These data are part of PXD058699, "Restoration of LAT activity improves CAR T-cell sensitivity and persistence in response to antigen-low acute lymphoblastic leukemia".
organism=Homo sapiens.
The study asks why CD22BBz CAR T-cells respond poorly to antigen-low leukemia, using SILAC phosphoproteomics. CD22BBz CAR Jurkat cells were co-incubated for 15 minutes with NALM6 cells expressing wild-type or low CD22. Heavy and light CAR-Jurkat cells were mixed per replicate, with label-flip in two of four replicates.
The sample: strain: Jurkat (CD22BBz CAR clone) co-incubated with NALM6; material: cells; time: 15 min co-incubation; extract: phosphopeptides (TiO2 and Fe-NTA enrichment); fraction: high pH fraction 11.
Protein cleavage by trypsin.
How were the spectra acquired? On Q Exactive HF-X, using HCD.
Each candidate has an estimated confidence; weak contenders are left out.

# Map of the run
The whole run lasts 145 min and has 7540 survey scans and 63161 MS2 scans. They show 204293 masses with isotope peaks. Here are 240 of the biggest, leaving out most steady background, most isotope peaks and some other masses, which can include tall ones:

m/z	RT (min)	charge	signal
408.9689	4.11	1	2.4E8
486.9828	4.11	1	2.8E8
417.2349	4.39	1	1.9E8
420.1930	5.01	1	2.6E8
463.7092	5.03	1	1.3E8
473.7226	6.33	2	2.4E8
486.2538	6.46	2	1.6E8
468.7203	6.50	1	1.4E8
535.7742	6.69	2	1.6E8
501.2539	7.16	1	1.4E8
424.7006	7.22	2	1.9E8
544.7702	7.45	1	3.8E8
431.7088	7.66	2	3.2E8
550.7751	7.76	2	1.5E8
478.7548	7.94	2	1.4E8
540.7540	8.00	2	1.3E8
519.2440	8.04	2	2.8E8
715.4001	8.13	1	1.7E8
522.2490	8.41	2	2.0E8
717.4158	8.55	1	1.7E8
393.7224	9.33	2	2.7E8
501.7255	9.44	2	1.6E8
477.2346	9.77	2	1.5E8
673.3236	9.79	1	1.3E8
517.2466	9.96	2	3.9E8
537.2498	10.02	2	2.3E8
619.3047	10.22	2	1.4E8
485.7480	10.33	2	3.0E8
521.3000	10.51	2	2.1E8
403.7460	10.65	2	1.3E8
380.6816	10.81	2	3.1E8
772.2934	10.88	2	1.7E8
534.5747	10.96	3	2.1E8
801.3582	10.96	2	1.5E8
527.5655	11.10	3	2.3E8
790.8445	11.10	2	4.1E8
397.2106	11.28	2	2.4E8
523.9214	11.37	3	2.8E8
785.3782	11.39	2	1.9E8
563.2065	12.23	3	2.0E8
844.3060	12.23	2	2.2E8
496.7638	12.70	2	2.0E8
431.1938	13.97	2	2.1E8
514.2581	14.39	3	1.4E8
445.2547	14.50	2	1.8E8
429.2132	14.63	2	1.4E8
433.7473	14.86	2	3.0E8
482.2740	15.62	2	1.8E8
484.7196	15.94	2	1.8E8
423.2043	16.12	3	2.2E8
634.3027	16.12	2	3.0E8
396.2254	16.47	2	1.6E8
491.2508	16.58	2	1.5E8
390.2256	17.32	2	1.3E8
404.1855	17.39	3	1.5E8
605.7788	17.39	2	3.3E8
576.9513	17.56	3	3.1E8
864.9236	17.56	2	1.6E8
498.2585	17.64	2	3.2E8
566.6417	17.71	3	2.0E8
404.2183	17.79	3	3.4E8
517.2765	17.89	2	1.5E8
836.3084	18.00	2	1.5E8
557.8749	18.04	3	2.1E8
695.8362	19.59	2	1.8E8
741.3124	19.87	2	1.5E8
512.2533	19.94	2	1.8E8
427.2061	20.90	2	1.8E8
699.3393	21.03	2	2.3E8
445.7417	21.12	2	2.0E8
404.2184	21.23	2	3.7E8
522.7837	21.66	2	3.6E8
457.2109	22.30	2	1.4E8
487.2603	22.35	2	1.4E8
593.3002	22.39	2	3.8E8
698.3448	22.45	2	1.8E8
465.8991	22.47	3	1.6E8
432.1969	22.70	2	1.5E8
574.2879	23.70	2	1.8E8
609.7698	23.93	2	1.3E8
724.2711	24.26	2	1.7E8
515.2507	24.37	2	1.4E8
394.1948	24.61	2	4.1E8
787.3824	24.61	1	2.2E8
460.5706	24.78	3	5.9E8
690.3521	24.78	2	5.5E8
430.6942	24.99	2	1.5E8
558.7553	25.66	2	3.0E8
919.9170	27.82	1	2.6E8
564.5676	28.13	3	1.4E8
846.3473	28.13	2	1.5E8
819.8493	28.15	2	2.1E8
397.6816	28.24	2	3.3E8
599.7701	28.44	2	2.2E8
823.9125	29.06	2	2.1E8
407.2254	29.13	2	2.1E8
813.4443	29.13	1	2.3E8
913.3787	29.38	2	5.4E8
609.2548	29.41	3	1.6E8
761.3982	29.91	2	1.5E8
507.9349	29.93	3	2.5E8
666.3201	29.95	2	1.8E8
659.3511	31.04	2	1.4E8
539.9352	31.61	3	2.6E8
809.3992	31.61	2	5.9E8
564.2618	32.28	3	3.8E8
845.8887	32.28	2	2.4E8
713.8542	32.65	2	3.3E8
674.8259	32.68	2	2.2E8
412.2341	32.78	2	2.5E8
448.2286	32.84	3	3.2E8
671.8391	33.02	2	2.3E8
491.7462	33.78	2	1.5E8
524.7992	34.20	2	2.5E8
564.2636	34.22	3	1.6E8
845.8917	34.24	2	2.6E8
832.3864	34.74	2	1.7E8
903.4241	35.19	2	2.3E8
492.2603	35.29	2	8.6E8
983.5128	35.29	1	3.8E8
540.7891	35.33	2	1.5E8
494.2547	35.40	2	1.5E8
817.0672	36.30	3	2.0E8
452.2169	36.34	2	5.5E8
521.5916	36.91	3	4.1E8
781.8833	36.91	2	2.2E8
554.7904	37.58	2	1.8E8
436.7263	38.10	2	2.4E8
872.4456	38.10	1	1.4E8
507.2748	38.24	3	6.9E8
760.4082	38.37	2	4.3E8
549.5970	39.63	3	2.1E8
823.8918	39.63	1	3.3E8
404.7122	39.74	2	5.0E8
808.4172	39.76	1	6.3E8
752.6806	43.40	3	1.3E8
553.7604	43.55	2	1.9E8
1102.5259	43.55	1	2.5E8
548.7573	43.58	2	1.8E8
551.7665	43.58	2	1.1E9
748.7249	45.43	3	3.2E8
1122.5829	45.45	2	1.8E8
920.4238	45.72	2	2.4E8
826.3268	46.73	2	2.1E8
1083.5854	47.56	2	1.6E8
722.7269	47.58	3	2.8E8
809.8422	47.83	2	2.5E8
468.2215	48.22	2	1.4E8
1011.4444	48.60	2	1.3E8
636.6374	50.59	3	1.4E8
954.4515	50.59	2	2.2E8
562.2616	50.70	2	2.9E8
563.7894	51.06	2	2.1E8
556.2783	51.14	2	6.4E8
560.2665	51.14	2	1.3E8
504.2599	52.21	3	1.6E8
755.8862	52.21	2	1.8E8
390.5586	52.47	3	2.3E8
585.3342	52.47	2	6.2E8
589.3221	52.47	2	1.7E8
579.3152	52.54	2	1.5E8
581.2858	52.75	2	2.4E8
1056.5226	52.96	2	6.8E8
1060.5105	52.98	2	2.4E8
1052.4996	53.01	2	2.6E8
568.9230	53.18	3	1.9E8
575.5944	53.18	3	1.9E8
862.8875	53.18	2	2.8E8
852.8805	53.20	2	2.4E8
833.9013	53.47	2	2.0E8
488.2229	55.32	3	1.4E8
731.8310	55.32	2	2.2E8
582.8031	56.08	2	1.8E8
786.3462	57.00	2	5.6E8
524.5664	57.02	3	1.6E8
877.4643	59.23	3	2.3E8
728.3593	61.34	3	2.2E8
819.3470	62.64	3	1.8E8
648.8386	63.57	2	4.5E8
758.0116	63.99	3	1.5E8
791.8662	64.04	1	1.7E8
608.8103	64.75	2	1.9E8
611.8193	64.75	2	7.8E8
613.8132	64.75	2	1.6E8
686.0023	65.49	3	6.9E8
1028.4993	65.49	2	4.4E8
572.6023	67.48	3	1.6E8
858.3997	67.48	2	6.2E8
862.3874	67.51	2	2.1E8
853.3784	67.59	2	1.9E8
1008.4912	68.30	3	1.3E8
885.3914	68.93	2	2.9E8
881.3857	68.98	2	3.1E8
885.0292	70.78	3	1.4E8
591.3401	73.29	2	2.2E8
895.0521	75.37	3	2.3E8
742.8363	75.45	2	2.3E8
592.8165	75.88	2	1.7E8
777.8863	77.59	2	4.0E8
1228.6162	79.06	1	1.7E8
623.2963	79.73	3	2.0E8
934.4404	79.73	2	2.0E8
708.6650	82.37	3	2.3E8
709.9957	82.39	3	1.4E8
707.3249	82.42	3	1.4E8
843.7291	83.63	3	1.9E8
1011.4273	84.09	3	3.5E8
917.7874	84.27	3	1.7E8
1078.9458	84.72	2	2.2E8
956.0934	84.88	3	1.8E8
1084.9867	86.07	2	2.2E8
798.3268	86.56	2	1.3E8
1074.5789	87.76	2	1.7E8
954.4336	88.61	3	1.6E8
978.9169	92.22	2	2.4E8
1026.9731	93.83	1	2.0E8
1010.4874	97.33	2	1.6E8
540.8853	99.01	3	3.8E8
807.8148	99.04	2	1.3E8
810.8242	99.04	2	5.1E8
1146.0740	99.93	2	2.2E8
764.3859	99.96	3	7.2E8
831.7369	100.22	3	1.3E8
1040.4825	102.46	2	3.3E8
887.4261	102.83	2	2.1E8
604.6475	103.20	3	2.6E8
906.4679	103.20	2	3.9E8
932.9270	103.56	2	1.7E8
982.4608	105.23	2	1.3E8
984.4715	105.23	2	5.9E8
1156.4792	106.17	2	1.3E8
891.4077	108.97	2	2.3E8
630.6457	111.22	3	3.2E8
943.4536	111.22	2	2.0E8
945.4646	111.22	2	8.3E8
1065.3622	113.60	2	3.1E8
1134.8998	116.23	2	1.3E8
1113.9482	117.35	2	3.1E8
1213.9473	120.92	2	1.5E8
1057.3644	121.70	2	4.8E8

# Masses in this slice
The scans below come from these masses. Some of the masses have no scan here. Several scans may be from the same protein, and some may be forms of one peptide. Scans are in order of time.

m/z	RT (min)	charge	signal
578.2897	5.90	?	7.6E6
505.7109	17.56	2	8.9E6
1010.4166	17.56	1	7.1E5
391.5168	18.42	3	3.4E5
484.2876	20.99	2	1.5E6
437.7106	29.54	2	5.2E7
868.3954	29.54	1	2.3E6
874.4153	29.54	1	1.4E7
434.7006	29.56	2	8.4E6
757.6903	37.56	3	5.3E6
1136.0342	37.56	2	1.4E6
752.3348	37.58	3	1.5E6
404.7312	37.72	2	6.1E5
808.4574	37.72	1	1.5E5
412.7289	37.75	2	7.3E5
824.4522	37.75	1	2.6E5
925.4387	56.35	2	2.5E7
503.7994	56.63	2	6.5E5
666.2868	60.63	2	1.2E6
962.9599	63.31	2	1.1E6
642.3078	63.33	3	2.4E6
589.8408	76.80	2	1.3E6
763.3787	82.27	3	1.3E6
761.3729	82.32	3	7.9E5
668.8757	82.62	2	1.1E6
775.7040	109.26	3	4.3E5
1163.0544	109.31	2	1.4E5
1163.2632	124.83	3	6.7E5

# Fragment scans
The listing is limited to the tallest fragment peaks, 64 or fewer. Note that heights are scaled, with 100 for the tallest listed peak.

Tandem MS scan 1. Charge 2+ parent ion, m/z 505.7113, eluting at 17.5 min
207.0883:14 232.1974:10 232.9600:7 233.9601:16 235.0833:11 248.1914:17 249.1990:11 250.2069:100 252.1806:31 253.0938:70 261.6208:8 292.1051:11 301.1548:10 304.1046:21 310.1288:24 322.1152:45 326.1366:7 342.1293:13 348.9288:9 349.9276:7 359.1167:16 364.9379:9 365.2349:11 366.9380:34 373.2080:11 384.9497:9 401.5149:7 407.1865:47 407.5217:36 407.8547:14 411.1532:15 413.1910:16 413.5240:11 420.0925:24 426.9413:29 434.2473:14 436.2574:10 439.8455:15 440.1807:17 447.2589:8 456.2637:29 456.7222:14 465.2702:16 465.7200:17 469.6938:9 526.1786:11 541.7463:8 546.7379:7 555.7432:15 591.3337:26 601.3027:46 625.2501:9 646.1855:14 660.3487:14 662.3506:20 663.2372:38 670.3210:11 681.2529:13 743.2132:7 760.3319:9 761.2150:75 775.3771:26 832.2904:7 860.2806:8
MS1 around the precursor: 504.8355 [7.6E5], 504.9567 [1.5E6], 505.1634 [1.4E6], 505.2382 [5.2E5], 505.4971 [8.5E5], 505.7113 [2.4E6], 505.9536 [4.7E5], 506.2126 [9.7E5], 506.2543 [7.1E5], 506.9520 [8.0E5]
Interpreted peaks: y2 +VK(+4.03) 250.2069; y3 +D 365.2349; y5 +PE 591.3337; b2 +HD 253.0938; b3 +S(+79.97) 420.0925; b5 +PE 646.1855; b6 +D 761.2150; b7 +V 860.2806; y2-H2O 232.1974; y6-H3PO4 660.3487; y7-H3PO4 775.3771; b2-H2O 235.0833; b3-H3PO4 322.1152; b6-H3PO4 663.2372; a7 832.2904; p-H3PO4++ 456.7222; int. PED 342.1293
Sequence: HDS(+79.97)PEDVK(+4.03)
Reliability: 0.99
Close rivals: none
Source protein: Stress-induced-phosphoprotein 1 (STIP1, P31948)

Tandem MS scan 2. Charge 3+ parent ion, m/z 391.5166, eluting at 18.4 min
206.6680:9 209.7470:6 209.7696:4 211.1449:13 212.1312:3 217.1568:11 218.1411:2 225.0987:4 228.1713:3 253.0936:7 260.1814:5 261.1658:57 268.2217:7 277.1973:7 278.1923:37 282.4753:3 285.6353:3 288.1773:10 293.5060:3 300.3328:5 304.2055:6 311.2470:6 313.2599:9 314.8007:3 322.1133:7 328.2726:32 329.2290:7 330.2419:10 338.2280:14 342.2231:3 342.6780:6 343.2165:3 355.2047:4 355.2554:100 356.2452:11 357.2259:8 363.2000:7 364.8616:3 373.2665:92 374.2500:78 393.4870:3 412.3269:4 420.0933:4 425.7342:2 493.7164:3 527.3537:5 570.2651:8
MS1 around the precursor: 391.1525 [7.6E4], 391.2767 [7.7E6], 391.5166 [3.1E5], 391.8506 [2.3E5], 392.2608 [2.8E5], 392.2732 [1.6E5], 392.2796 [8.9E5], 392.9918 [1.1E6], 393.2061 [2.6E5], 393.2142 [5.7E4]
Interpreted peaks: y2 +K(+4.03)R(+6.02) 313.2599; y3 +V 412.3269; y3++ 206.6680; y4 +D 527.3537; b2 +HD 253.0936; b3 +S(+79.97) 420.0933; b3-H3PO4 322.1133; a2 225.0987
Sequence: HDS(+79.97)PEDVK(+4.03)R(+6.02)
Reliability: 0.25
Close rivals: something unlisted - 0.75
Source protein: Stress-induced-phosphoprotein 1 (STIP1, P31948), if the peptide is right

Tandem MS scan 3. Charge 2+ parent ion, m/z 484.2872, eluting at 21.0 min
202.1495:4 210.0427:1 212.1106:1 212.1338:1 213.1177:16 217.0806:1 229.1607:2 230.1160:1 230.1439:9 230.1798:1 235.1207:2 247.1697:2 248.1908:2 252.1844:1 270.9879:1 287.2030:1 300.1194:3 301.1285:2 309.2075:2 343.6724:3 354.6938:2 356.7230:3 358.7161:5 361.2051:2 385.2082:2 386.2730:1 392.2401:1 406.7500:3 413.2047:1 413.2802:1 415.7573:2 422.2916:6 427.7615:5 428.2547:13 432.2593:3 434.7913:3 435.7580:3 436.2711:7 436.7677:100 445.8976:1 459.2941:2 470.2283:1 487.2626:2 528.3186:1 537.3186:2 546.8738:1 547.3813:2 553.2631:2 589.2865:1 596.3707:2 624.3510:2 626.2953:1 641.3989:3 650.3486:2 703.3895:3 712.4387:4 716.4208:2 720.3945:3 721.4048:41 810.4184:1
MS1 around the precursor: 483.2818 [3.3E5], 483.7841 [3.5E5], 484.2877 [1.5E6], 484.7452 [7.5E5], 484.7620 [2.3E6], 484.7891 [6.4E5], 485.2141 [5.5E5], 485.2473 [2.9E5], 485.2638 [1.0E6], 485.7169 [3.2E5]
Interpreted peaks: y2 +TK(+4.03) 252.1844; y3 +G 309.2075; y4 +L 422.2916; y5 +D 537.3186; y6 +S 624.3510; y7 +P 721.4048; y7++ 361.2051; b2 +NK(+4.03) 247.1697; y7-H2O 703.3895; b2-H2O 229.1607; b2-NH3 230.1439; int. PSD 300.1194; int. PSDL 413.2047; int. PSDLG 470.2283
Sequence: NK(+4.03)PSDLGTK(+4.03)
Reliability: 0.99
Close rivals: none
Source protein: Stress-induced-phosphoprotein 1 (STIP1, P31948)

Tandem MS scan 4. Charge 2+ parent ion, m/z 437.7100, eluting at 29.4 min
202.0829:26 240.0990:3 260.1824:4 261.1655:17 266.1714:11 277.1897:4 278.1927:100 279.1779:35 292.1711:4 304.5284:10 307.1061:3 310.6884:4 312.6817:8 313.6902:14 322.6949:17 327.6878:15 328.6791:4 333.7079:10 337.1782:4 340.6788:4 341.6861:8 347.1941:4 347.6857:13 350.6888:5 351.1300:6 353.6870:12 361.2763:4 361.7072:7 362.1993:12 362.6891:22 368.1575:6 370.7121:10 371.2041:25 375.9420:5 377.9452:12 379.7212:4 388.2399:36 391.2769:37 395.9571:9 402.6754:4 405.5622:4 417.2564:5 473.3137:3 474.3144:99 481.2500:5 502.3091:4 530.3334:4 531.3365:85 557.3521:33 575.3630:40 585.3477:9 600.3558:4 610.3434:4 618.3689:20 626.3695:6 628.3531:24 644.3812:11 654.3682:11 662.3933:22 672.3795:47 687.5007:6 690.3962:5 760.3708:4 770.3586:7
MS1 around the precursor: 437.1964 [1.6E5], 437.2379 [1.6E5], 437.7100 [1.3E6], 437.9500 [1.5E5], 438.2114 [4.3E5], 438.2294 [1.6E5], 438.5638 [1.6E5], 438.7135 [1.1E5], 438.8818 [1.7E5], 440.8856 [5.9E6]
Interpreted peaks: y2 +PR(+6.02) 278.1927; y3 +L 391.2769; y6 +STT(+79.97) 760.3708; b2 +NS 202.0829; y2-H2O 260.1824; y2-NH3 261.1655; y4-H3PO4 474.3144; y5-H3PO4 575.3630; y6-H3PO4 662.3933
Sequence: NSTT(+79.97)LPR(+6.02)
Reliability: 0.90
Close rivals: NST(+79.97)TLPR(+6.02) - 0.05
Source protein: Vasodilator-stimulated phosphoprotein (VASP, P50552)

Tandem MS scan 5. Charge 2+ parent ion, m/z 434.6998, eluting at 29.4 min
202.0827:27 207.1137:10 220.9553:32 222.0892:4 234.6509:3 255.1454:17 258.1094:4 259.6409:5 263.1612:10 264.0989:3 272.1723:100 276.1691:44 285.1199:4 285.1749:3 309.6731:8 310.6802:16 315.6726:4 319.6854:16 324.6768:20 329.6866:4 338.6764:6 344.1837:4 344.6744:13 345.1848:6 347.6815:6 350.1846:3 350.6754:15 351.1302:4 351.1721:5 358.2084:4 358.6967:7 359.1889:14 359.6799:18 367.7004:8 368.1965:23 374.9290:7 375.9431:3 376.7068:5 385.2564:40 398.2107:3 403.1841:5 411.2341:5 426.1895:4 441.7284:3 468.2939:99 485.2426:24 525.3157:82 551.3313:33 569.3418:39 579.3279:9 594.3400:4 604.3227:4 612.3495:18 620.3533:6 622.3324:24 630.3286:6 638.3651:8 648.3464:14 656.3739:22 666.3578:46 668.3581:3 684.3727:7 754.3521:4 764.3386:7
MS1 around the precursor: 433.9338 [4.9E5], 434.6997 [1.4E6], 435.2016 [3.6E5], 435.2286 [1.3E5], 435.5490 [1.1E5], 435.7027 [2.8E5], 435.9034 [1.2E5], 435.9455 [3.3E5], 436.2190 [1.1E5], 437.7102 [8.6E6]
Against scan 4, this peptide measures about 6.02 Da lighter. Shared peaks include that scan's b2. Shifted by that mass: scan 4's y2 to 272.1723, y3 to 385.2564, y6 to 754.3521.
Interpreted peaks: y2 +PR 272.1723; y3 +L 385.2564; y6 +STT(+79.97) 754.3521; b2 +NS 202.0827; y2-NH3 255.1454; y4-H3PO4 468.2939; y4-H3PO4++ 234.6509; y5-H3PO4 569.3418; y5-H3PO4++ 285.1749; y6-H3PO4 656.3739; b3-H2O 285.1199; p-NH3++ 426.1895
Sequence: NSTT(+79.97)LPR
Reliability: 0.95
Close rivals: none
Source protein: Vasodilator-stimulated phosphoprotein (VASP, P50552)

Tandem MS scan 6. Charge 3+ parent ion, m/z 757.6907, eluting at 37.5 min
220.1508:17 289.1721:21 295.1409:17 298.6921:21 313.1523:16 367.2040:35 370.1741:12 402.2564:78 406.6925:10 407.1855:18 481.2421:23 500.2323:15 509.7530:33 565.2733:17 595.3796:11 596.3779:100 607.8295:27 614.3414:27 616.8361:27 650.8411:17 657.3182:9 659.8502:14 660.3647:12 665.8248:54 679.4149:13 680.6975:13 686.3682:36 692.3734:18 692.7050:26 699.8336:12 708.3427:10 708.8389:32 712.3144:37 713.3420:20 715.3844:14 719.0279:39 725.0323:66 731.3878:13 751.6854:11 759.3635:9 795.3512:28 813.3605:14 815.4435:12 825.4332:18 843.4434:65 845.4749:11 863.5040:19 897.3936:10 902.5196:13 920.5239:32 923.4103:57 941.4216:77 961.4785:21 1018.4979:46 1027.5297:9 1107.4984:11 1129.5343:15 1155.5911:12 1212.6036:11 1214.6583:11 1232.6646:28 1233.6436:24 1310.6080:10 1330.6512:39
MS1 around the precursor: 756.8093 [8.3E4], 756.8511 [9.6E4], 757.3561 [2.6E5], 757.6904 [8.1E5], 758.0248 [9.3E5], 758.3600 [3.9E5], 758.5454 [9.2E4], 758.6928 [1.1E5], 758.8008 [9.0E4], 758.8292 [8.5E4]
Interpreted peaks: y3 +GER(+6.02) 367.2040; y5 +PK(+4.03) 596.3779; y5++ 298.6921; y8 +PST(+79.97) 961.4785; y8++ 481.2421; y9 +G 1018.4979; y9++ 509.7530; y12 +PSQ 1330.6512; y12++ 665.8248; b2 +R(+6.02)G 220.1508; b4 +S(+79.97)L 500.2323; b6 +PD 712.3144; b7 +T 813.3605; b7++ 407.1855; b8 +Q 941.4216; y6-H3PO4 679.4149; y8-H3PO4 863.5040; y9-H3PO4 920.5239; y10-NH3 1129.5343; y10-NH3++ 565.2733; y12-H3PO4 1232.6646; y12-H3PO4++ 616.8361; y12-NH3++ 657.3182; y14-H3PO4++ 731.3878; b3-H3PO4 289.1721; b4-H3PO4 402.2564; b6-H3PO4 614.3414; b7-H3PO4 715.3844; b7-H2O 795.3512; b8-H3PO4 843.4434; b8-H2O 923.4103; b10-H3PO4 1027.5297; b10-H2O 1107.4984; b11-H3PO4 1155.5911; b12-H3PO4 1212.6036; p-H3PO4+++ 725.0323; p-H2O+++ 751.6854; int. QPS-H2O 295.1409; int. QPS 313.1523; int. PSQG 370.1741
Sequence: R(+6.02)GS(+79.97)LPDTQPSQGPST(+79.97)PK(+4.03)GER(+6.02)
Reliability: 0.95
Close rivals: none
Source protein: Kinesin-like protein KIF18B (KIF18B, Q86Y91)

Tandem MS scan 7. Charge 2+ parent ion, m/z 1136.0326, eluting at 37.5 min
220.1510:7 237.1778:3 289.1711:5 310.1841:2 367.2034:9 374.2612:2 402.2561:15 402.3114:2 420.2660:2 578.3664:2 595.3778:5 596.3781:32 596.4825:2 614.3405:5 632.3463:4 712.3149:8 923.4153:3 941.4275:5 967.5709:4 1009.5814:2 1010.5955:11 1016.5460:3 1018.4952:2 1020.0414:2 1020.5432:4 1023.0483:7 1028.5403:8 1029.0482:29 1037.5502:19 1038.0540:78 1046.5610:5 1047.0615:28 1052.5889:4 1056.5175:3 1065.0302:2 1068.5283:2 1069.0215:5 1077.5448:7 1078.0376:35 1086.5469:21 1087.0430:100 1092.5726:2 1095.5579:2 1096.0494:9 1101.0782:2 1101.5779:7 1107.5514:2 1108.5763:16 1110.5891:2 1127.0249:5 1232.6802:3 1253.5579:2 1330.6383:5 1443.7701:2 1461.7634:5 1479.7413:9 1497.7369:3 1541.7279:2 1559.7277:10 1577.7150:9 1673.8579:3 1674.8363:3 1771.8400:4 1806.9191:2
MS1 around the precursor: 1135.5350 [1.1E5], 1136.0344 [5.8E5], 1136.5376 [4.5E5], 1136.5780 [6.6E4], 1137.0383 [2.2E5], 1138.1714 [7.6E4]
The same neutral mass as scan 6, in a different charge state and at about the same time. The peaks in common include scan 6's b2, b6, b8, y3, y5, y9 and y12.
Interpreted peaks: y2 +ER(+6.02) 310.1841; y3 +G 367.2034; y5 +PK(+4.03) 596.3781; y9 1018.4952; y12 +PSQ 1330.6383; y14 +TQ 1559.7277; y16 +PD 1771.8400; b2 +R(+6.02)G 220.1510; b6 712.3149; b8 +TQ 941.4275; b11 +PSQ 1253.5579; y5-H2O 578.3664; y12-H3PO4 1232.6802; y14-H3PO4 1461.7634; y14-H2O 1541.7279; y16-H3PO4 1673.8579; b3-H3PO4 289.1711; b4-H3PO4 402.2561; b6-H3PO4 614.3405; b8-H2O 923.4153; b15-H3PO4 1577.7150; p-H3PO4++ 1087.0430; p-H2O++ 1127.0249
Sequence: R(+6.02)GS(+79.97)LPDTQPSQGPST(+79.97)PK(+4.03)GER(+6.02)
Reliability: 0.80
Close rivals: R(+6.02)GS(+79.97)LPDTQPSQGPS(+79.97)TPK(+4.03)GER(+6.02) - 0.10
Source protein: Kinesin-like protein KIF18B (KIF18B, Q86Y91)

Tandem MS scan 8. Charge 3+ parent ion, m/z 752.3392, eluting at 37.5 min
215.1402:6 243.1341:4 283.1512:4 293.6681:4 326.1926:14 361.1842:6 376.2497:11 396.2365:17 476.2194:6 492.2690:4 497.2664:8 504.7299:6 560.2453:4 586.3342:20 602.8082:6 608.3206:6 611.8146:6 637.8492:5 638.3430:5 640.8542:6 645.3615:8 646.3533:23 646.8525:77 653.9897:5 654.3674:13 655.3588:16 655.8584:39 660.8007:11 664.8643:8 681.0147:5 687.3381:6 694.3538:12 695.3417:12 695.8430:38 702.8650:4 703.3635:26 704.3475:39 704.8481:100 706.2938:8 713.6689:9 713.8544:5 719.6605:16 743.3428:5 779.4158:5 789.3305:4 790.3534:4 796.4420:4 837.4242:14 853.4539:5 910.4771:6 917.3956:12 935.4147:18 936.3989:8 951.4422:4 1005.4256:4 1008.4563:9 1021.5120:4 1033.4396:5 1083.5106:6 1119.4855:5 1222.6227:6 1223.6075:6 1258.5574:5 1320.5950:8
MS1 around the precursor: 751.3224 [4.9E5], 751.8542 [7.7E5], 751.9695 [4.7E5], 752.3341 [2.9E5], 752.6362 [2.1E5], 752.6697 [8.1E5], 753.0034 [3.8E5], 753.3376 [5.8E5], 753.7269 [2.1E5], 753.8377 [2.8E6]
Interpreted peaks: y3 +GER 361.1842; y5 +PK 586.3342; y5++ 293.6681; y8 +PST(+79.97) 951.4422; y8++ 476.2194; y9 +G 1008.4563; y9++ 504.7299; y12 +PSQ 1320.5950; y12++ 660.8007; b6 706.2938; b10 1119.4855; b10++ 560.2453; y8-H3PO4 853.4539; y9-H3PO4 910.4771; y12-H3PO4 1222.6227; y12-H3PO4++ 611.8146; b3-H3PO4 283.1512; b4-H3PO4 396.2365; b6-H3PO4 608.3206; b7-H2O 789.3305; b8-H3PO4 837.4242; b8-H2O 917.3956; b10-H3PO4 1021.5120; b14-H3PO4++ 695.8430
Sequence: RGS(+79.97)LPDTQPSQGPST(+79.97)PKGER
Reliability: 0.75
Close rivals: RGS(+79.97)LPDTQPSQGPS(+79.97)TPKGER - 0.20
Source protein: Kinesin-like protein KIF18B (KIF18B, Q86Y91)

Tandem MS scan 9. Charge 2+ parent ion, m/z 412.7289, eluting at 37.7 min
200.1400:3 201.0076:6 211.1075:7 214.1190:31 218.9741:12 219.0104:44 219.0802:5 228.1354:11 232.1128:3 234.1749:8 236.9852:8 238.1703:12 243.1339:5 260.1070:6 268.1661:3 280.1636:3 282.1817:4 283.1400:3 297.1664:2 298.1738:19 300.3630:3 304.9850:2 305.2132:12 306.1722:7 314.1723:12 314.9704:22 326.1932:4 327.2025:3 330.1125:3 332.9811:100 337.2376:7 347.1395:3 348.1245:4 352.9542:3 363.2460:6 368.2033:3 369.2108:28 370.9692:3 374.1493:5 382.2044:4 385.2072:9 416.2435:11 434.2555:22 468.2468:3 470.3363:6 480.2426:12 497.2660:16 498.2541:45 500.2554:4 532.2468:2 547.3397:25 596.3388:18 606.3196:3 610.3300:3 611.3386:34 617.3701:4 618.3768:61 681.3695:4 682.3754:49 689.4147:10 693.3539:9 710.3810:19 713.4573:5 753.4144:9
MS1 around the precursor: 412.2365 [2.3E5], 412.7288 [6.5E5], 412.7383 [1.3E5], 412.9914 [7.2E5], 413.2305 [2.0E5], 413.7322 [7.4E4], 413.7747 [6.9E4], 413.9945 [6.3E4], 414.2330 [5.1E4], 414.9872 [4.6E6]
Interpreted peaks: y2 +M(+15.99)K(+4.03) 298.1738; y3 +A 369.2108; y4 +E 498.2541; y5 +L 611.3386; y5++ 306.1722; y6 +A 682.3754; y7 +A 753.4144; b3 +AAA 214.1190; b4 +L 327.2025; y2-CH4SO 234.1749; y2-H2O 280.1636; y3-CH4SO 305.2132; y4-CH4SO 434.2555; y4-H2O 480.2426; y5-CH4SO 547.3397; y5-H2O++ 297.1664; y6-CH4SO 618.3768; y7-CH4SO 689.4147; y7-H2O++ 368.2033; int. ALE 314.1723; int. EAM(+15.99)-H2O 330.1125; int. EAM(+15.99) 348.1245; int. AALE 385.2072
Sequence: AAALEAM(+15.99)K(+4.03)
Reliability: 0.99
Close rivals: none
Source protein: Stress-induced-phosphoprotein 1 (STIP1, P31948)

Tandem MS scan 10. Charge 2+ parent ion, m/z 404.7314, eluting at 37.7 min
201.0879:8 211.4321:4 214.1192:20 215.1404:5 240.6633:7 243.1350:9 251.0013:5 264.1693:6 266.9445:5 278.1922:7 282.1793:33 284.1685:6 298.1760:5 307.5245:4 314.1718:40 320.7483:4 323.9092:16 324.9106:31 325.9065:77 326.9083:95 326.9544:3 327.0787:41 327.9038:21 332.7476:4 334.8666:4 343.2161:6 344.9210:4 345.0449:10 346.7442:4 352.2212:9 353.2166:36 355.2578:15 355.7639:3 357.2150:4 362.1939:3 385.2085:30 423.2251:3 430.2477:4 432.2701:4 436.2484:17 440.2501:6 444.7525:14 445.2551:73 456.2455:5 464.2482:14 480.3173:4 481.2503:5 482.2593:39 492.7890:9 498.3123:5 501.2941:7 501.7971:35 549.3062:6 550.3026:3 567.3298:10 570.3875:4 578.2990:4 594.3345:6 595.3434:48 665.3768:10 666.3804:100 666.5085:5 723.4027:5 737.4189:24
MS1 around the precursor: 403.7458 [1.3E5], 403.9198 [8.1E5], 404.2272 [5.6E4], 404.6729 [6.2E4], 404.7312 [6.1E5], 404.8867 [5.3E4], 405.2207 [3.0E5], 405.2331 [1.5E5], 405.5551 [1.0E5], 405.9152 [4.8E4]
Compared with scan 9, the neutral mass is about 16.00 Da lighter. Recurring here: that scan's b3. Moved by the same mass, divided by the ion's charge: that scan's y2 to 282.1793, y3 to 353.2166, y4 to 482.2593, y5 to 595.3434, y5++ to 298.1760.
Interpreted peaks: y2 +MK(+4.03) 282.1793; y3 +A 353.2166; y4 +E 482.2593; y5 +L 595.3434; y5++ 298.1760; y6 +A 666.3804; y7 +A 737.4189; b3 +AAA 214.1192; b5 +LE 456.2455; y2-H2O 264.1693; y4-H2O 464.2482; int. ALE 314.1718; int. AALE 385.2085
Sequence: AAALEAMK(+4.03)
Reliability: 0.99
Close rivals: none
Source protein: Stress-induced-phosphoprotein 1 (STIP1, P31948)

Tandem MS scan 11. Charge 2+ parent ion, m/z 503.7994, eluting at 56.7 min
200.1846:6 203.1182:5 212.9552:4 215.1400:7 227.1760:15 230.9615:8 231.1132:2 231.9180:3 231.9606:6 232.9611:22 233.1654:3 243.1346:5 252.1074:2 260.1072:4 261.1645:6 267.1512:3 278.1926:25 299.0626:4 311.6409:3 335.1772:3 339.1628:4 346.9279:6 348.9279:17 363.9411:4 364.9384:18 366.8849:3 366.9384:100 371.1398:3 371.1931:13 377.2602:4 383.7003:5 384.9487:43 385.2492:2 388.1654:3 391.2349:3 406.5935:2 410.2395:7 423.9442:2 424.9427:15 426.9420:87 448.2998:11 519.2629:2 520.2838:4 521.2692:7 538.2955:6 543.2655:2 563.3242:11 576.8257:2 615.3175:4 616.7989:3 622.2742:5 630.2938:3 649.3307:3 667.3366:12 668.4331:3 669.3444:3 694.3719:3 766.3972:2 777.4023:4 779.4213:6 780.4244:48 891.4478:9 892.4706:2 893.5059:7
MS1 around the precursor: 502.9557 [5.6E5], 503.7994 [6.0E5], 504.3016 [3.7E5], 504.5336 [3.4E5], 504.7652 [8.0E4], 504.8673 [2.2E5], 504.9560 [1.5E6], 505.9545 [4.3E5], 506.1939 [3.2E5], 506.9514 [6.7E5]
Interpreted peaks: y3 +MQK(+4.03) 410.2395; y4 +Q 538.2955; y5 +E 667.3366; y6 +L 780.4244; y7 +I 893.5059; b2 +LI 227.1760; y4-H2O 520.2838; y4-NH3 521.2692; y5-H2O 649.3307
Sequence: LILEQMQK(+4.03)
Reliability: 0.99
Close rivals: none
Source protein: Stress-induced-phosphoprotein 1 (STIP1, P31948)

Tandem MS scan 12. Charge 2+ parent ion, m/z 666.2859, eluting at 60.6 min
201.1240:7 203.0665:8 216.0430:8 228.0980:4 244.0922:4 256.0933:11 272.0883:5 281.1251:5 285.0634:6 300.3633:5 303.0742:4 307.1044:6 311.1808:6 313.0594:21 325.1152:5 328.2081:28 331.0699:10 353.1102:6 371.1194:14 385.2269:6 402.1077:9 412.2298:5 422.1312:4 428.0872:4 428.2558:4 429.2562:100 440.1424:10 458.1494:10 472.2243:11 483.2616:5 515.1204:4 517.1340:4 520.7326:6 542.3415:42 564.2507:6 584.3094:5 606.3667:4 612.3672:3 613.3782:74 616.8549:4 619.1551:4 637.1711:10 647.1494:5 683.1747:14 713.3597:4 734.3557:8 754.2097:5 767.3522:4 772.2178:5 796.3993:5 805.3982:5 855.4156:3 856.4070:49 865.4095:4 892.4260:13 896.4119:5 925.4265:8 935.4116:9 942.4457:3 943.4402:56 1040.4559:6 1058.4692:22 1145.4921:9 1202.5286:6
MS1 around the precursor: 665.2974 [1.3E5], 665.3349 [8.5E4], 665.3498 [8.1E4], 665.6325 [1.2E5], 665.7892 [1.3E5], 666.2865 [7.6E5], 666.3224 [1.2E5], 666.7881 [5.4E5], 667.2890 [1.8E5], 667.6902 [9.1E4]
Interpreted peaks: y2 +FR(+6.02) 328.2081; y3 +T 429.2562; y4 +I 542.3415; y5 +A 613.3782; y6 +Y(+79.97) 856.4070; y7 +S 943.4402; y7++ 472.2243; y8 +D 1058.4692; y9 +S 1145.4921; y10 +G 1202.5286; y2-NH3 311.1808; y3-NH3 412.2298; y7-H2O 925.4265; y8-H2O 1040.4559; y8-H2O++ 520.7326; y9-H2O++ 564.2507; b3-H2O 256.0933; b4-H2O 371.1194; b5-H2O 458.1494; b7-H2O 772.2178; int. SD 203.0665; int. SY(+79.97)-CO 303.0742; int. SY(+79.97)-H2O 313.0594; int. SY(+79.97) 331.0699; int. SY(+79.97)A 402.1077; int. DSY(+79.97)A 517.1340; imm(Y(ph)) 216.0430
Sequence: EGSDSY(+79.97)AITFR(+6.02)
Reliability: 0.99
Close rivals: none
Source protein: 1-phosphatidylinositol 4,5-bisphosphate phosphodiesterase gamma-2 (PLCG2, P16885)

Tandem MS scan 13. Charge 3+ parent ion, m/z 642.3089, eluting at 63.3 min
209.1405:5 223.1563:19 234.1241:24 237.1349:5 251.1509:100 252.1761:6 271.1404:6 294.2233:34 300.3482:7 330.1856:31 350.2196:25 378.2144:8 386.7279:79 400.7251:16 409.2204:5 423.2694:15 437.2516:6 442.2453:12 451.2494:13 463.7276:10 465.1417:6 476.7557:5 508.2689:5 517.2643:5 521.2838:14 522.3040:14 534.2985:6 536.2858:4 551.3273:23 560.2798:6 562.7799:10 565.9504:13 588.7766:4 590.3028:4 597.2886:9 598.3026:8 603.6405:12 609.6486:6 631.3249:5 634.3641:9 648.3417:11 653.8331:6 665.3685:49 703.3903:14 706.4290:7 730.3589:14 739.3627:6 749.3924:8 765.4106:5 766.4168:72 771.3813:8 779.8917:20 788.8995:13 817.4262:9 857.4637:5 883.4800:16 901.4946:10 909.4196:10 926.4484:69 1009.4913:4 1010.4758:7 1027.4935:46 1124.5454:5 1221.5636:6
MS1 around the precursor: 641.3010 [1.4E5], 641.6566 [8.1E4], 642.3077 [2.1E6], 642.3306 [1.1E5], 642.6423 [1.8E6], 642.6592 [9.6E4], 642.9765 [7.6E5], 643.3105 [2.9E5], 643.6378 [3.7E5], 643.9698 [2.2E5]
Interpreted peaks: y2 +LR(+6.02) 294.2233; y3 +E 423.2694; y4 +Q 551.3273; y5 +N 665.3685; y6 +T 766.4168; y7 +C(+57.02) 926.4484; y7++ 463.7276; y8 +T 1027.4935; y9 +P 1124.5454; y9++ 562.7799; b2 +LH 251.1509; b3 +V 350.2196; b5 +GN 521.2838; b6 +I 634.3641; y4-NH3 534.2985; y5-NH3 648.3417; y6-NH3 749.3924; y7-NH3 909.4196; y8-H2O 1009.4913; y8-NH3 1010.4758; y10-H3PO4++ 597.2886; y11-H3PO4++ 653.8331; y13-H3PO4++ 739.3627; y14-H3PO4++ 788.8995; b7-H3PO4 703.3903; b8-H3PO4++ 400.7251; b9-H3PO4 901.4946; b9-H3PO4++ 451.2494; a2 223.1563; p-H3PO4+++ 609.6486; int. HV-CO 209.1405; int. HV 237.1349; int. VGN 271.1404
Sequence: LHVGNIS(+79.97)PTC(+57.02)TNQELR(+6.02)
Reliability: 0.99
Close rivals: none
Source protein: RNA-binding protein 4B (RBM4B, Q9BQ04)

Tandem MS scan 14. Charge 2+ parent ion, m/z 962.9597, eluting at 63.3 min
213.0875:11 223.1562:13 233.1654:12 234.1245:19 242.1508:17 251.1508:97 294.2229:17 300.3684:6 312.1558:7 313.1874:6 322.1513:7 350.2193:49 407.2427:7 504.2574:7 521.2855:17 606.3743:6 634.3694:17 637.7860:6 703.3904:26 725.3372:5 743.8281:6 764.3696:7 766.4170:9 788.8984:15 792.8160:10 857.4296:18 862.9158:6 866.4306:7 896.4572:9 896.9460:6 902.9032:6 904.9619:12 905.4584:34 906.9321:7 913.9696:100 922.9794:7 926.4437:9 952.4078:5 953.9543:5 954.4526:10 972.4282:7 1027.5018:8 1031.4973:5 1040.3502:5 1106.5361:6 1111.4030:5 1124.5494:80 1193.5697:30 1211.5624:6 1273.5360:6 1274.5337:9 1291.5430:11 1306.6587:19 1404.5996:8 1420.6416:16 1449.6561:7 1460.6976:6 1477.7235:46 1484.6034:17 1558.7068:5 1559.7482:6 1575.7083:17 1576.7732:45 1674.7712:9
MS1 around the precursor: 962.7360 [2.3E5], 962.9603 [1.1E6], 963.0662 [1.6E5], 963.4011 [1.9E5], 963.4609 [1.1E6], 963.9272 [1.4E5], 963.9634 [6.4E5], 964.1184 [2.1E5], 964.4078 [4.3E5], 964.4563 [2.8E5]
The same neutral mass as scan 13, at another charge and at about the same time. Shared peaks include that scan's b3, b5, b6, y2, y6, y7, y8 and y9.
Interpreted peaks: y2 +LR(+6.02) 294.2229; y6 766.4170; y7 +C(+57.02) 926.4437; y8 +T 1027.5018; y9 +P 1124.5494; y10 +S(+79.97) 1291.5430; y13 +GNI 1575.7083; y14 +V 1674.7712; b2 +LH 251.1508; b3 +V 350.2193; b4 +G 407.2427; b5 +N 521.2855; b6 +I 634.3694; y9-H2O 1106.5361; y10-H3PO4 1193.5697; y10-H2O 1273.5360; y10-NH3 1274.5337; y11-H3PO4 1306.6587; y13-H3PO4 1477.7235; y14-H3PO4 1576.7732; y14-H3PO4++ 788.8984; y15-H3PO4++ 857.4296; b5-NH3 504.2574; b7-H3PO4 703.3904; a2 223.1562; a6 606.3743; p-H3PO4++ 913.9696; p-H2O++ 953.9543; p-NH3++ 954.4526
Sequence: LHVGNIS(+79.97)PTC(+57.02)TNQELR(+6.02)
Reliability: 0.99
Close rivals: none
Source protein: RNA-binding protein 4B (RBM4B, Q9BQ04)

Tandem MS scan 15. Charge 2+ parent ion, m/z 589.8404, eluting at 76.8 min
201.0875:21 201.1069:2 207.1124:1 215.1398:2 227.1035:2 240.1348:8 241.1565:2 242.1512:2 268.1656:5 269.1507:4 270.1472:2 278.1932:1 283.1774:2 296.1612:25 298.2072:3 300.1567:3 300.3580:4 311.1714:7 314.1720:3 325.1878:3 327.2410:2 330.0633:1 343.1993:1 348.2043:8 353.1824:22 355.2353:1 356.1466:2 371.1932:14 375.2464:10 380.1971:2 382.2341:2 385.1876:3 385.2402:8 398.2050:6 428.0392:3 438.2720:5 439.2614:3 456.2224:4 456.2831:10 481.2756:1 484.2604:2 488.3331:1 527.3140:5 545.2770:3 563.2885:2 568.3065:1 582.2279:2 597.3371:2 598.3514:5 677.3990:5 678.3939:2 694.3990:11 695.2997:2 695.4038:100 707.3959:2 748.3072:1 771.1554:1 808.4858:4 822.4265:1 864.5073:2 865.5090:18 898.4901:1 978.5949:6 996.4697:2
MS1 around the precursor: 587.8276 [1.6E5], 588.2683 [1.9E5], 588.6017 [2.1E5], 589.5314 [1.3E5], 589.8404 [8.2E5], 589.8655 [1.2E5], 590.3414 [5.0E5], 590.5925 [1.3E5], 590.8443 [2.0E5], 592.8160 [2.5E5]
Interpreted peaks: y2 +FK(+4.03) 298.2072; y3 +S 385.2402; y5 +AA 527.3140; y6 +A 598.3514; y7 +P 695.4038; y7++ 348.2043; y8 +I 808.4858; y9 +G 865.5090; y10 +L 978.5949; b2 +EA 201.0875; b3 +L 314.1720; b4 +G 371.1932; y7-H2O 677.3990; b3-H2O 296.1612; b4-H2O 353.1824; a4 343.1993; int. PAA 240.1348; int. ALG 242.1512; int. GIP 268.1656; int. PAAA 311.1714; int. ALGI 355.2353; int. PAAAS 398.2050; int. PAAASF 545.2770
Sequence: EALGIPAAASFK(+4.03)
Reliability: 0.99
Close rivals: none
Source protein: Bifunctional purine biosynthesis protein ATIC (ATIC, P31939)

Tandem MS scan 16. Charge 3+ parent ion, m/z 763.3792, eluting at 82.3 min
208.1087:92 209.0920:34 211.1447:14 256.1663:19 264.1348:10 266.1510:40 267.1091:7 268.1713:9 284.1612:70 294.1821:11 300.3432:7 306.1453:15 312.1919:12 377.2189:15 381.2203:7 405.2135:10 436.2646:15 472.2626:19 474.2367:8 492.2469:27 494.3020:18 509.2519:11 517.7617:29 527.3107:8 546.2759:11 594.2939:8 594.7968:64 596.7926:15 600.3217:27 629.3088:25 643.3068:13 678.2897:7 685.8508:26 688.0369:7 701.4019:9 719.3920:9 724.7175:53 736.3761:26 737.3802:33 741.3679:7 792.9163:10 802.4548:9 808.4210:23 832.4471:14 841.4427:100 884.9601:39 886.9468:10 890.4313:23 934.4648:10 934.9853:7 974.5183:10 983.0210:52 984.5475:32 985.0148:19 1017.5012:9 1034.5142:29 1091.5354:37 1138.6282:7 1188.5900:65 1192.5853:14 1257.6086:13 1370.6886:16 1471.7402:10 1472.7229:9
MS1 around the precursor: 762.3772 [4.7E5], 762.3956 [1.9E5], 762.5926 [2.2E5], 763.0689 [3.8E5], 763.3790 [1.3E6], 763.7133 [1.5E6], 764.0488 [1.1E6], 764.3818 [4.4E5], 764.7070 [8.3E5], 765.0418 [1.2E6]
Interpreted peaks: y2 +SR(+6.02) 268.1713; y4 +GF 472.2626; y5 +Q 600.3217; y6 +H 737.3802; y7 +A 808.4210; y9 +PE 1034.5142; y9++ 517.7617; y10 +G 1091.5354; y10++ 546.2759; y11 +P 1188.5900; y11++ 594.7968; y16++ 890.4313; y9-NH3++ 509.2519; y12-H3PO4 1257.6086; y12-H3PO4++ 629.3088; y13-H3PO4 1370.6886; y13-H3PO4++ 685.8508; y14-H3PO4 1471.7402; y14-H3PO4++ 736.3761; y15-H3PO4++ 792.9163; y16-H3PO4++ 841.4427; y17-H3PO4++ 884.9601; y19-H3PO4++ 983.0210; b2-H2O 208.1087; b2-NH3 209.0920; b3-NH3 306.1453; b4-NH3 405.2135; b5-NH3 492.2469; b7-H2O 701.4019; b8-H2O 802.4548; int. PL 211.1447; int. PVS-H2O 266.1510; int. PVS 284.1612; int. PPV 294.1821; int. PLT 312.1919; int. PVSPL 494.3020
Sequence: QPPVSPLTLS(+79.97)PGPEAHQGFSR(+6.02)
Reliability: 0.99
Close rivals: none
Source protein: CREB-regulated transcription coactivator 3 (CRTC3, Q6UUV7)

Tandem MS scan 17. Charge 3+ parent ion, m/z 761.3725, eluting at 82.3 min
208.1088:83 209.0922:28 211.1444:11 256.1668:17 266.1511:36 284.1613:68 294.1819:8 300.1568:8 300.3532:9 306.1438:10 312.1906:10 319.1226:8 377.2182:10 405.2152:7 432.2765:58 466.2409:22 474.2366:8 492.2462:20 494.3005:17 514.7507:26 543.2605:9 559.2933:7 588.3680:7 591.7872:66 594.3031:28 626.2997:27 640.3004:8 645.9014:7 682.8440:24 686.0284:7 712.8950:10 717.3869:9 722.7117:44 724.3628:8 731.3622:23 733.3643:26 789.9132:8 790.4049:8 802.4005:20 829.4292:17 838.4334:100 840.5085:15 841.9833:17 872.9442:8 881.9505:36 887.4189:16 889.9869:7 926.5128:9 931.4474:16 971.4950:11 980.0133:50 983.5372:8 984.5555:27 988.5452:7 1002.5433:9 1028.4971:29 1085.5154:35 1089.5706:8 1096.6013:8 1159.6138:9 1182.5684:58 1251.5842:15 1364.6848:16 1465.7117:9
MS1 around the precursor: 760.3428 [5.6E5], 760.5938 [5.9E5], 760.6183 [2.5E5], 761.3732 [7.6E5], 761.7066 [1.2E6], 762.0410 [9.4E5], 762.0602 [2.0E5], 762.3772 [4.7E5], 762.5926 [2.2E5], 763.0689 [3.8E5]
Against scan 16, this peptide measures about 6.02 Da lighter. Moved by the same mass: scan 16's y4 to 466.2409, y5 to 594.3031, y6 to 731.3622, y7 to 802.4005, y9 to 1028.4971.
Interpreted peaks: y4 466.2409; y5 +Q 594.3031; y6 +H 731.3622; y7 +A 802.4005; y8 +E 931.4474; y9 +P 1028.4971; y9++ 514.7507; y10 +G 1085.5154; y10++ 543.2605; y11 +P 1182.5684; y11++ 591.7872; y16++ 887.4189; y12-H3PO4 1251.5842; y12-H3PO4++ 626.2997; y13-H3PO4 1364.6848; y13-H3PO4++ 682.8440; y14-H3PO4 1465.7117; y14-H3PO4++ 733.3643; y15-H3PO4++ 789.9132; y16-H3PO4++ 838.4334; y17-H3PO4++ 881.9505; y19-H3PO4++ 980.0133; b2-H2O 208.1088; b2-NH3 209.0922; b3-NH3 306.1438; b4-NH3 405.2152; b5-NH3 492.2462; int. PL 211.1444; int. PVS-H2O 266.1511; int. PVS 284.1613; int. PPV 294.1819; int. PLT 312.1906; int. PVSPL 494.3005
Sequence: QPPVSPLTLS(+79.97)PGPEAHQGFSR
Reliability: 0.99
Close rivals: none
Source protein: CREB-regulated transcription coactivator 3 (CRTC3, Q6UUV7)

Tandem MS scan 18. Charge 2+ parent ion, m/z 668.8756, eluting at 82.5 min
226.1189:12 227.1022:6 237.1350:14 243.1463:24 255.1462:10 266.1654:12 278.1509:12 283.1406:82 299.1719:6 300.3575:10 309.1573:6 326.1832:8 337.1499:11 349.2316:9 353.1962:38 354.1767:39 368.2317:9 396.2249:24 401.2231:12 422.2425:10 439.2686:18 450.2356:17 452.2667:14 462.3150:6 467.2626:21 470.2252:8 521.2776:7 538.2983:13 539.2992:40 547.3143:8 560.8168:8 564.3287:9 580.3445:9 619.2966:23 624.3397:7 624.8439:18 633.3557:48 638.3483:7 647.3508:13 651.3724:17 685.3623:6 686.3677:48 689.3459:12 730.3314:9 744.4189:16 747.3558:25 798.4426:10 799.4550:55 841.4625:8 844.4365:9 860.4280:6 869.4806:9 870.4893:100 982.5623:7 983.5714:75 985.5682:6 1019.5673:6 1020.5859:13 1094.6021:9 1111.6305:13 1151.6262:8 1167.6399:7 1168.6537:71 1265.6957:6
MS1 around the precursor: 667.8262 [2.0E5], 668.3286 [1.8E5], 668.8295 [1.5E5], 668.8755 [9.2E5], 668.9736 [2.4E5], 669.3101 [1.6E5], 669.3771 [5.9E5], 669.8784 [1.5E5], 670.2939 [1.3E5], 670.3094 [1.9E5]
Interpreted peaks: y2 +DK(+4.03) 266.1654; y3 +S 353.1962; y4 +V 452.2667; y5 +S 539.2992; y6 +F 686.3677; y7 +L 799.4550; y8 +A 870.4893; y9 +L 983.5714; y10 +Q 1111.6305; y11 +G 1168.6537; y12 +P 1265.6957; y12++ 633.3557; b3 +APG 226.1189; b4 +Q 354.1767; b5 +L 467.2626; b6 +A 538.2983; b8 +LF 798.4426; y10-NH3 1094.6021; y10-H2O++ 547.3143; y11-NH3 1151.6262; y12-NH3++ 624.8439; b4-NH3 337.1499; b5-NH3 450.2356; b6-NH3 521.2776; a4 326.1832; a5 439.2686; int. PGQ 283.1406; int. GQL 299.1719; int. PGQL 396.2249; int. PGQLAL 580.3445
Sequence: APGQLALFSVSDK(+4.03)
Reliability: 0.99
Close rivals: none
Source protein: Bifunctional purine biosynthesis protein ATIC (ATIC, P31939)

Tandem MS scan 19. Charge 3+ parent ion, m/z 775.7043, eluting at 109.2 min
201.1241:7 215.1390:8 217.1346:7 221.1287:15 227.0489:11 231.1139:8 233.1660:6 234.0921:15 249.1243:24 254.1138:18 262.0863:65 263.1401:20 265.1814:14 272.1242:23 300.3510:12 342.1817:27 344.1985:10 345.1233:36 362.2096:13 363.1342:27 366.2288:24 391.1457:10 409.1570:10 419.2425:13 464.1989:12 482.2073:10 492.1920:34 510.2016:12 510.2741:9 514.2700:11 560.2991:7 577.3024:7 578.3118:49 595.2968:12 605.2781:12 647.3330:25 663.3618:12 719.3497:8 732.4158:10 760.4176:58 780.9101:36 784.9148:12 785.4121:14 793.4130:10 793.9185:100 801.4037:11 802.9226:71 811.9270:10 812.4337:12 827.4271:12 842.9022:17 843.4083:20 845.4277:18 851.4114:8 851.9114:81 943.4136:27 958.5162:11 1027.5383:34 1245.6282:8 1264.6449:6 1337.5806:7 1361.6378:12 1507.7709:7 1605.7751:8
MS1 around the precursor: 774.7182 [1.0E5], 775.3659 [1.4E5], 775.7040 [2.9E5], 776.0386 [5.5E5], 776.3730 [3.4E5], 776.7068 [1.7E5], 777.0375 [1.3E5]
Interpreted peaks: y2 +NK(+4.03) 265.1814; y3 +T 366.2288; y5 +PD 578.3118; y8 +PTS(+79.97) 943.4136; y12 1361.6378; y14 +PF 1605.7751; y15++ +P 851.9114; b2 +TC(+57.02) 262.0863; b3 +T 363.1342; b4 +F 510.2016; y5-H2O 560.2991; y6-H3PO4 647.3330; y8-H3PO4 845.4277; y9-H3PO4 958.5162; y14-H3PO4 1507.7709; y15-H3PO4++ 802.9226; y15-H2O++ 842.9022; y15-NH3++ 843.4083; b3-H2O 345.1233; b4-H2O 492.1920; b5-H2O 605.2781; a2 234.0921; a4 482.2073; int. TF-CO 221.1287; int. TF-H2O 231.1139; int. TF 249.1243; int. PPF 342.1817; int. TFL-H2O 344.1985; int. TFL 362.2096; int. C(+57.02)TF-H2O 391.1457; int. C(+57.02)TF 409.1570; int. PAHL 419.2425; int. PPFPA 510.2741; int. PFPAHL 663.3618
Sequence: TC(+57.02)TFLPPFPAHLPTS(+79.97)PDTNK(+4.03)
Reliability: 0.95
Close rivals: none
Source protein: DNA repair protein REV1 (REV1, Q9UBZ9)

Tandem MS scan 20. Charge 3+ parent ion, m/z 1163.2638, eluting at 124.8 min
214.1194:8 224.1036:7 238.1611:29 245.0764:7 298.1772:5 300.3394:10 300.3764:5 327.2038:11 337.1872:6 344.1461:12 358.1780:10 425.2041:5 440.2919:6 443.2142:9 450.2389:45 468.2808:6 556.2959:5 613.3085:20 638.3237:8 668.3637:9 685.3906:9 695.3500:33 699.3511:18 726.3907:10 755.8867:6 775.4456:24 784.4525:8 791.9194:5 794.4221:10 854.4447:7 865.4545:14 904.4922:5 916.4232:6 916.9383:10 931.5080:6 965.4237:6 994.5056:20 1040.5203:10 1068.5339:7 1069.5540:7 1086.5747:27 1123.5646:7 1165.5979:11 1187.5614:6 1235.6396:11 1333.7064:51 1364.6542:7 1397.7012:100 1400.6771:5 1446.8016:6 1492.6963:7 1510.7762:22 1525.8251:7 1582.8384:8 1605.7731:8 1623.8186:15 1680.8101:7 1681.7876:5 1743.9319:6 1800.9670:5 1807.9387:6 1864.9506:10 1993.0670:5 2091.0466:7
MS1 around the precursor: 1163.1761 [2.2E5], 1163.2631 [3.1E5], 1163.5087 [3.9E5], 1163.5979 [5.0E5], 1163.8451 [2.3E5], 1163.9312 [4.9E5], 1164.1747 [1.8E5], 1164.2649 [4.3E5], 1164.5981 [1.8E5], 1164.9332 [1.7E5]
Interpreted peaks: y2 +GR(+6.02) 238.1611; y4 +PD 450.2389; y6 +LY 726.3907; y7 +Q 854.4447; y8 +W 1040.5203; y9 +M(+15.99) 1187.5614; y11 +PI 1397.7012; y11++ 699.3511; y12 +L 1510.7762; y12++ 755.8867; y15 +PSL 1807.9387; y15++ 904.4922; y16 +G 1864.9506; b2 +ED 245.0764; b3 +V 344.1461; b4 +V 443.2142; b5 +L 556.2959; b6 +G 613.3085; b7 +R(+6.02) 775.4456; b14 1623.8186; b15 +G 1680.8101; b19 2091.0466; y9-CH4SO 1123.5646; y16-CH4SO 1800.9670; b4-H2O 425.2041; b10-H3PO4 1086.5747; b12-H2O 1364.6542; b13-H2O 1492.6963; b14-H3PO4 1525.8251; b14-H2O 1605.7731; b15-H3PO4 1582.8384; b15-H3PO4++ 791.9194; b19-H3PO4 1993.0670; int. PSL 298.1772; int. PIM(+15.99) 358.1780
Sequence: EDVVLGR(+6.02)PMT(+79.97)PTQIGPSLLPIM(+15.99)WQLYPDGR(+6.02)
Reliability: 0.95
Close rivals: none
Source protein: T-cell leukemia/lymphoma protein 1A (TCL1A, P56279)

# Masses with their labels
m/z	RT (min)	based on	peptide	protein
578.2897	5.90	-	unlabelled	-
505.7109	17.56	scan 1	HDS(+79.97)PEDVK(+4.03)	STIP1
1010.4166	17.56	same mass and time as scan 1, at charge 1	HDS(+79.97)PEDVK(+4.03)	STIP1
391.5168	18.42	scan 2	HDS(+79.97)PEDVK(+4.03)R(+6.02) (only a guess)	STIP1, if the peptide is right
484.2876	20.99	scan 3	NK(+4.03)PSDLGTK(+4.03)	STIP1
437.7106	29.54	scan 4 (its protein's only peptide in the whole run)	NSTT(+79.97)LPR(+6.02) (site uncertain)	VASP (rests on one peptide)
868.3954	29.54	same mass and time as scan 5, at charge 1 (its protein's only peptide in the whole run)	NSTT(+79.97)LPR	VASP (rests on one peptide)
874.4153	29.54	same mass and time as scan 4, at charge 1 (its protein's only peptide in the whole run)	NSTT(+79.97)LPR(+6.02) (site uncertain)	VASP (rests on one peptide)
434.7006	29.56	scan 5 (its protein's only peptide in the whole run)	NSTT(+79.97)LPR	VASP (rests on one peptide)
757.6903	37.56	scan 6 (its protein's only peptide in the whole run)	R(+6.02)GS(+79.97)LPDTQPSQGPST(+79.97)PK(+4.03)GER(+6.02)	KIF18B (rests on one peptide)
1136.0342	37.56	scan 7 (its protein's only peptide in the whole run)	R(+6.02)GS(+79.97)LPDTQPSQGPST(+79.97)PK(+4.03)GER(+6.02) (site uncertain)	KIF18B (rests on one peptide)
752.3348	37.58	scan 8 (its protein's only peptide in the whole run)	RGS(+79.97)LPDTQPSQGPST(+79.97)PKGER (site uncertain)	KIF18B (rests on one peptide)
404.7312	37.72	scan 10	AAALEAMK(+4.03)	STIP1
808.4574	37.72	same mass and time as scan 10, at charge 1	AAALEAMK(+4.03)	STIP1
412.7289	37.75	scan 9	AAALEAM(+15.99)K(+4.03)	STIP1
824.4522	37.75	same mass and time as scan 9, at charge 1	AAALEAM(+15.99)K(+4.03)	STIP1
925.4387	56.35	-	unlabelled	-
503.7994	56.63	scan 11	LILEQMQK(+4.03)	STIP1
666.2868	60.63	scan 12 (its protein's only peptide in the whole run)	EGSDSY(+79.97)AITFR(+6.02)	PLCG2 (rests on one peptide)
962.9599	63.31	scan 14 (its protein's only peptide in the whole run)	LHVGNIS(+79.97)PTC(+57.02)TNQELR(+6.02)	RBM4B (rests on one peptide)
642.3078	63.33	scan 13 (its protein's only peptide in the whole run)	LHVGNIS(+79.97)PTC(+57.02)TNQELR(+6.02)	RBM4B (rests on one peptide)
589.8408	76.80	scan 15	EALGIPAAASFK(+4.03)	ATIC
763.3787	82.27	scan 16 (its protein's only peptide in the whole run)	QPPVSPLTLS(+79.97)PGPEAHQGFSR(+6.02)	CRTC3 (rests on one peptide)
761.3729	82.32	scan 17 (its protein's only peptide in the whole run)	QPPVSPLTLS(+79.97)PGPEAHQGFSR	CRTC3 (rests on one peptide)
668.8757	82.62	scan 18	APGQLALFSVSDK(+4.03)	ATIC
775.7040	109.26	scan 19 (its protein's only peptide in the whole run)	TC(+57.02)TFLPPFPAHLPTS(+79.97)PDTNK(+4.03)	REV1 (rests on one peptide)
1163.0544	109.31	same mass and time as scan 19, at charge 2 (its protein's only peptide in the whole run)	TC(+57.02)TFLPPFPAHLPTS(+79.97)PDTNK(+4.03)	REV1 (rests on one peptide)
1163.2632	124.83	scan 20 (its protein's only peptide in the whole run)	EDVVLGR(+6.02)PMT(+79.97)PTQIGPSLLPIM(+15.99)WQLYPDGR(+6.02)	TCL1A (rests on one peptide)

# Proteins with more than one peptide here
- Scans 1, 3, 9, 10 and 11: 4 peptides of Stress-induced-phosphoprotein 1 (STIP1, P31948). These scans cover residues 161-169, 435-442, 479-486 and 506-513 of its 543 residues. Scan 2 may belong here too.
- Scans 15 and 18: 2 peptides of Bifunctional purine biosynthesis protein ATIC (ATIC, P31939). These scans cover residues 2-14 and 255-266 of its 592 residues.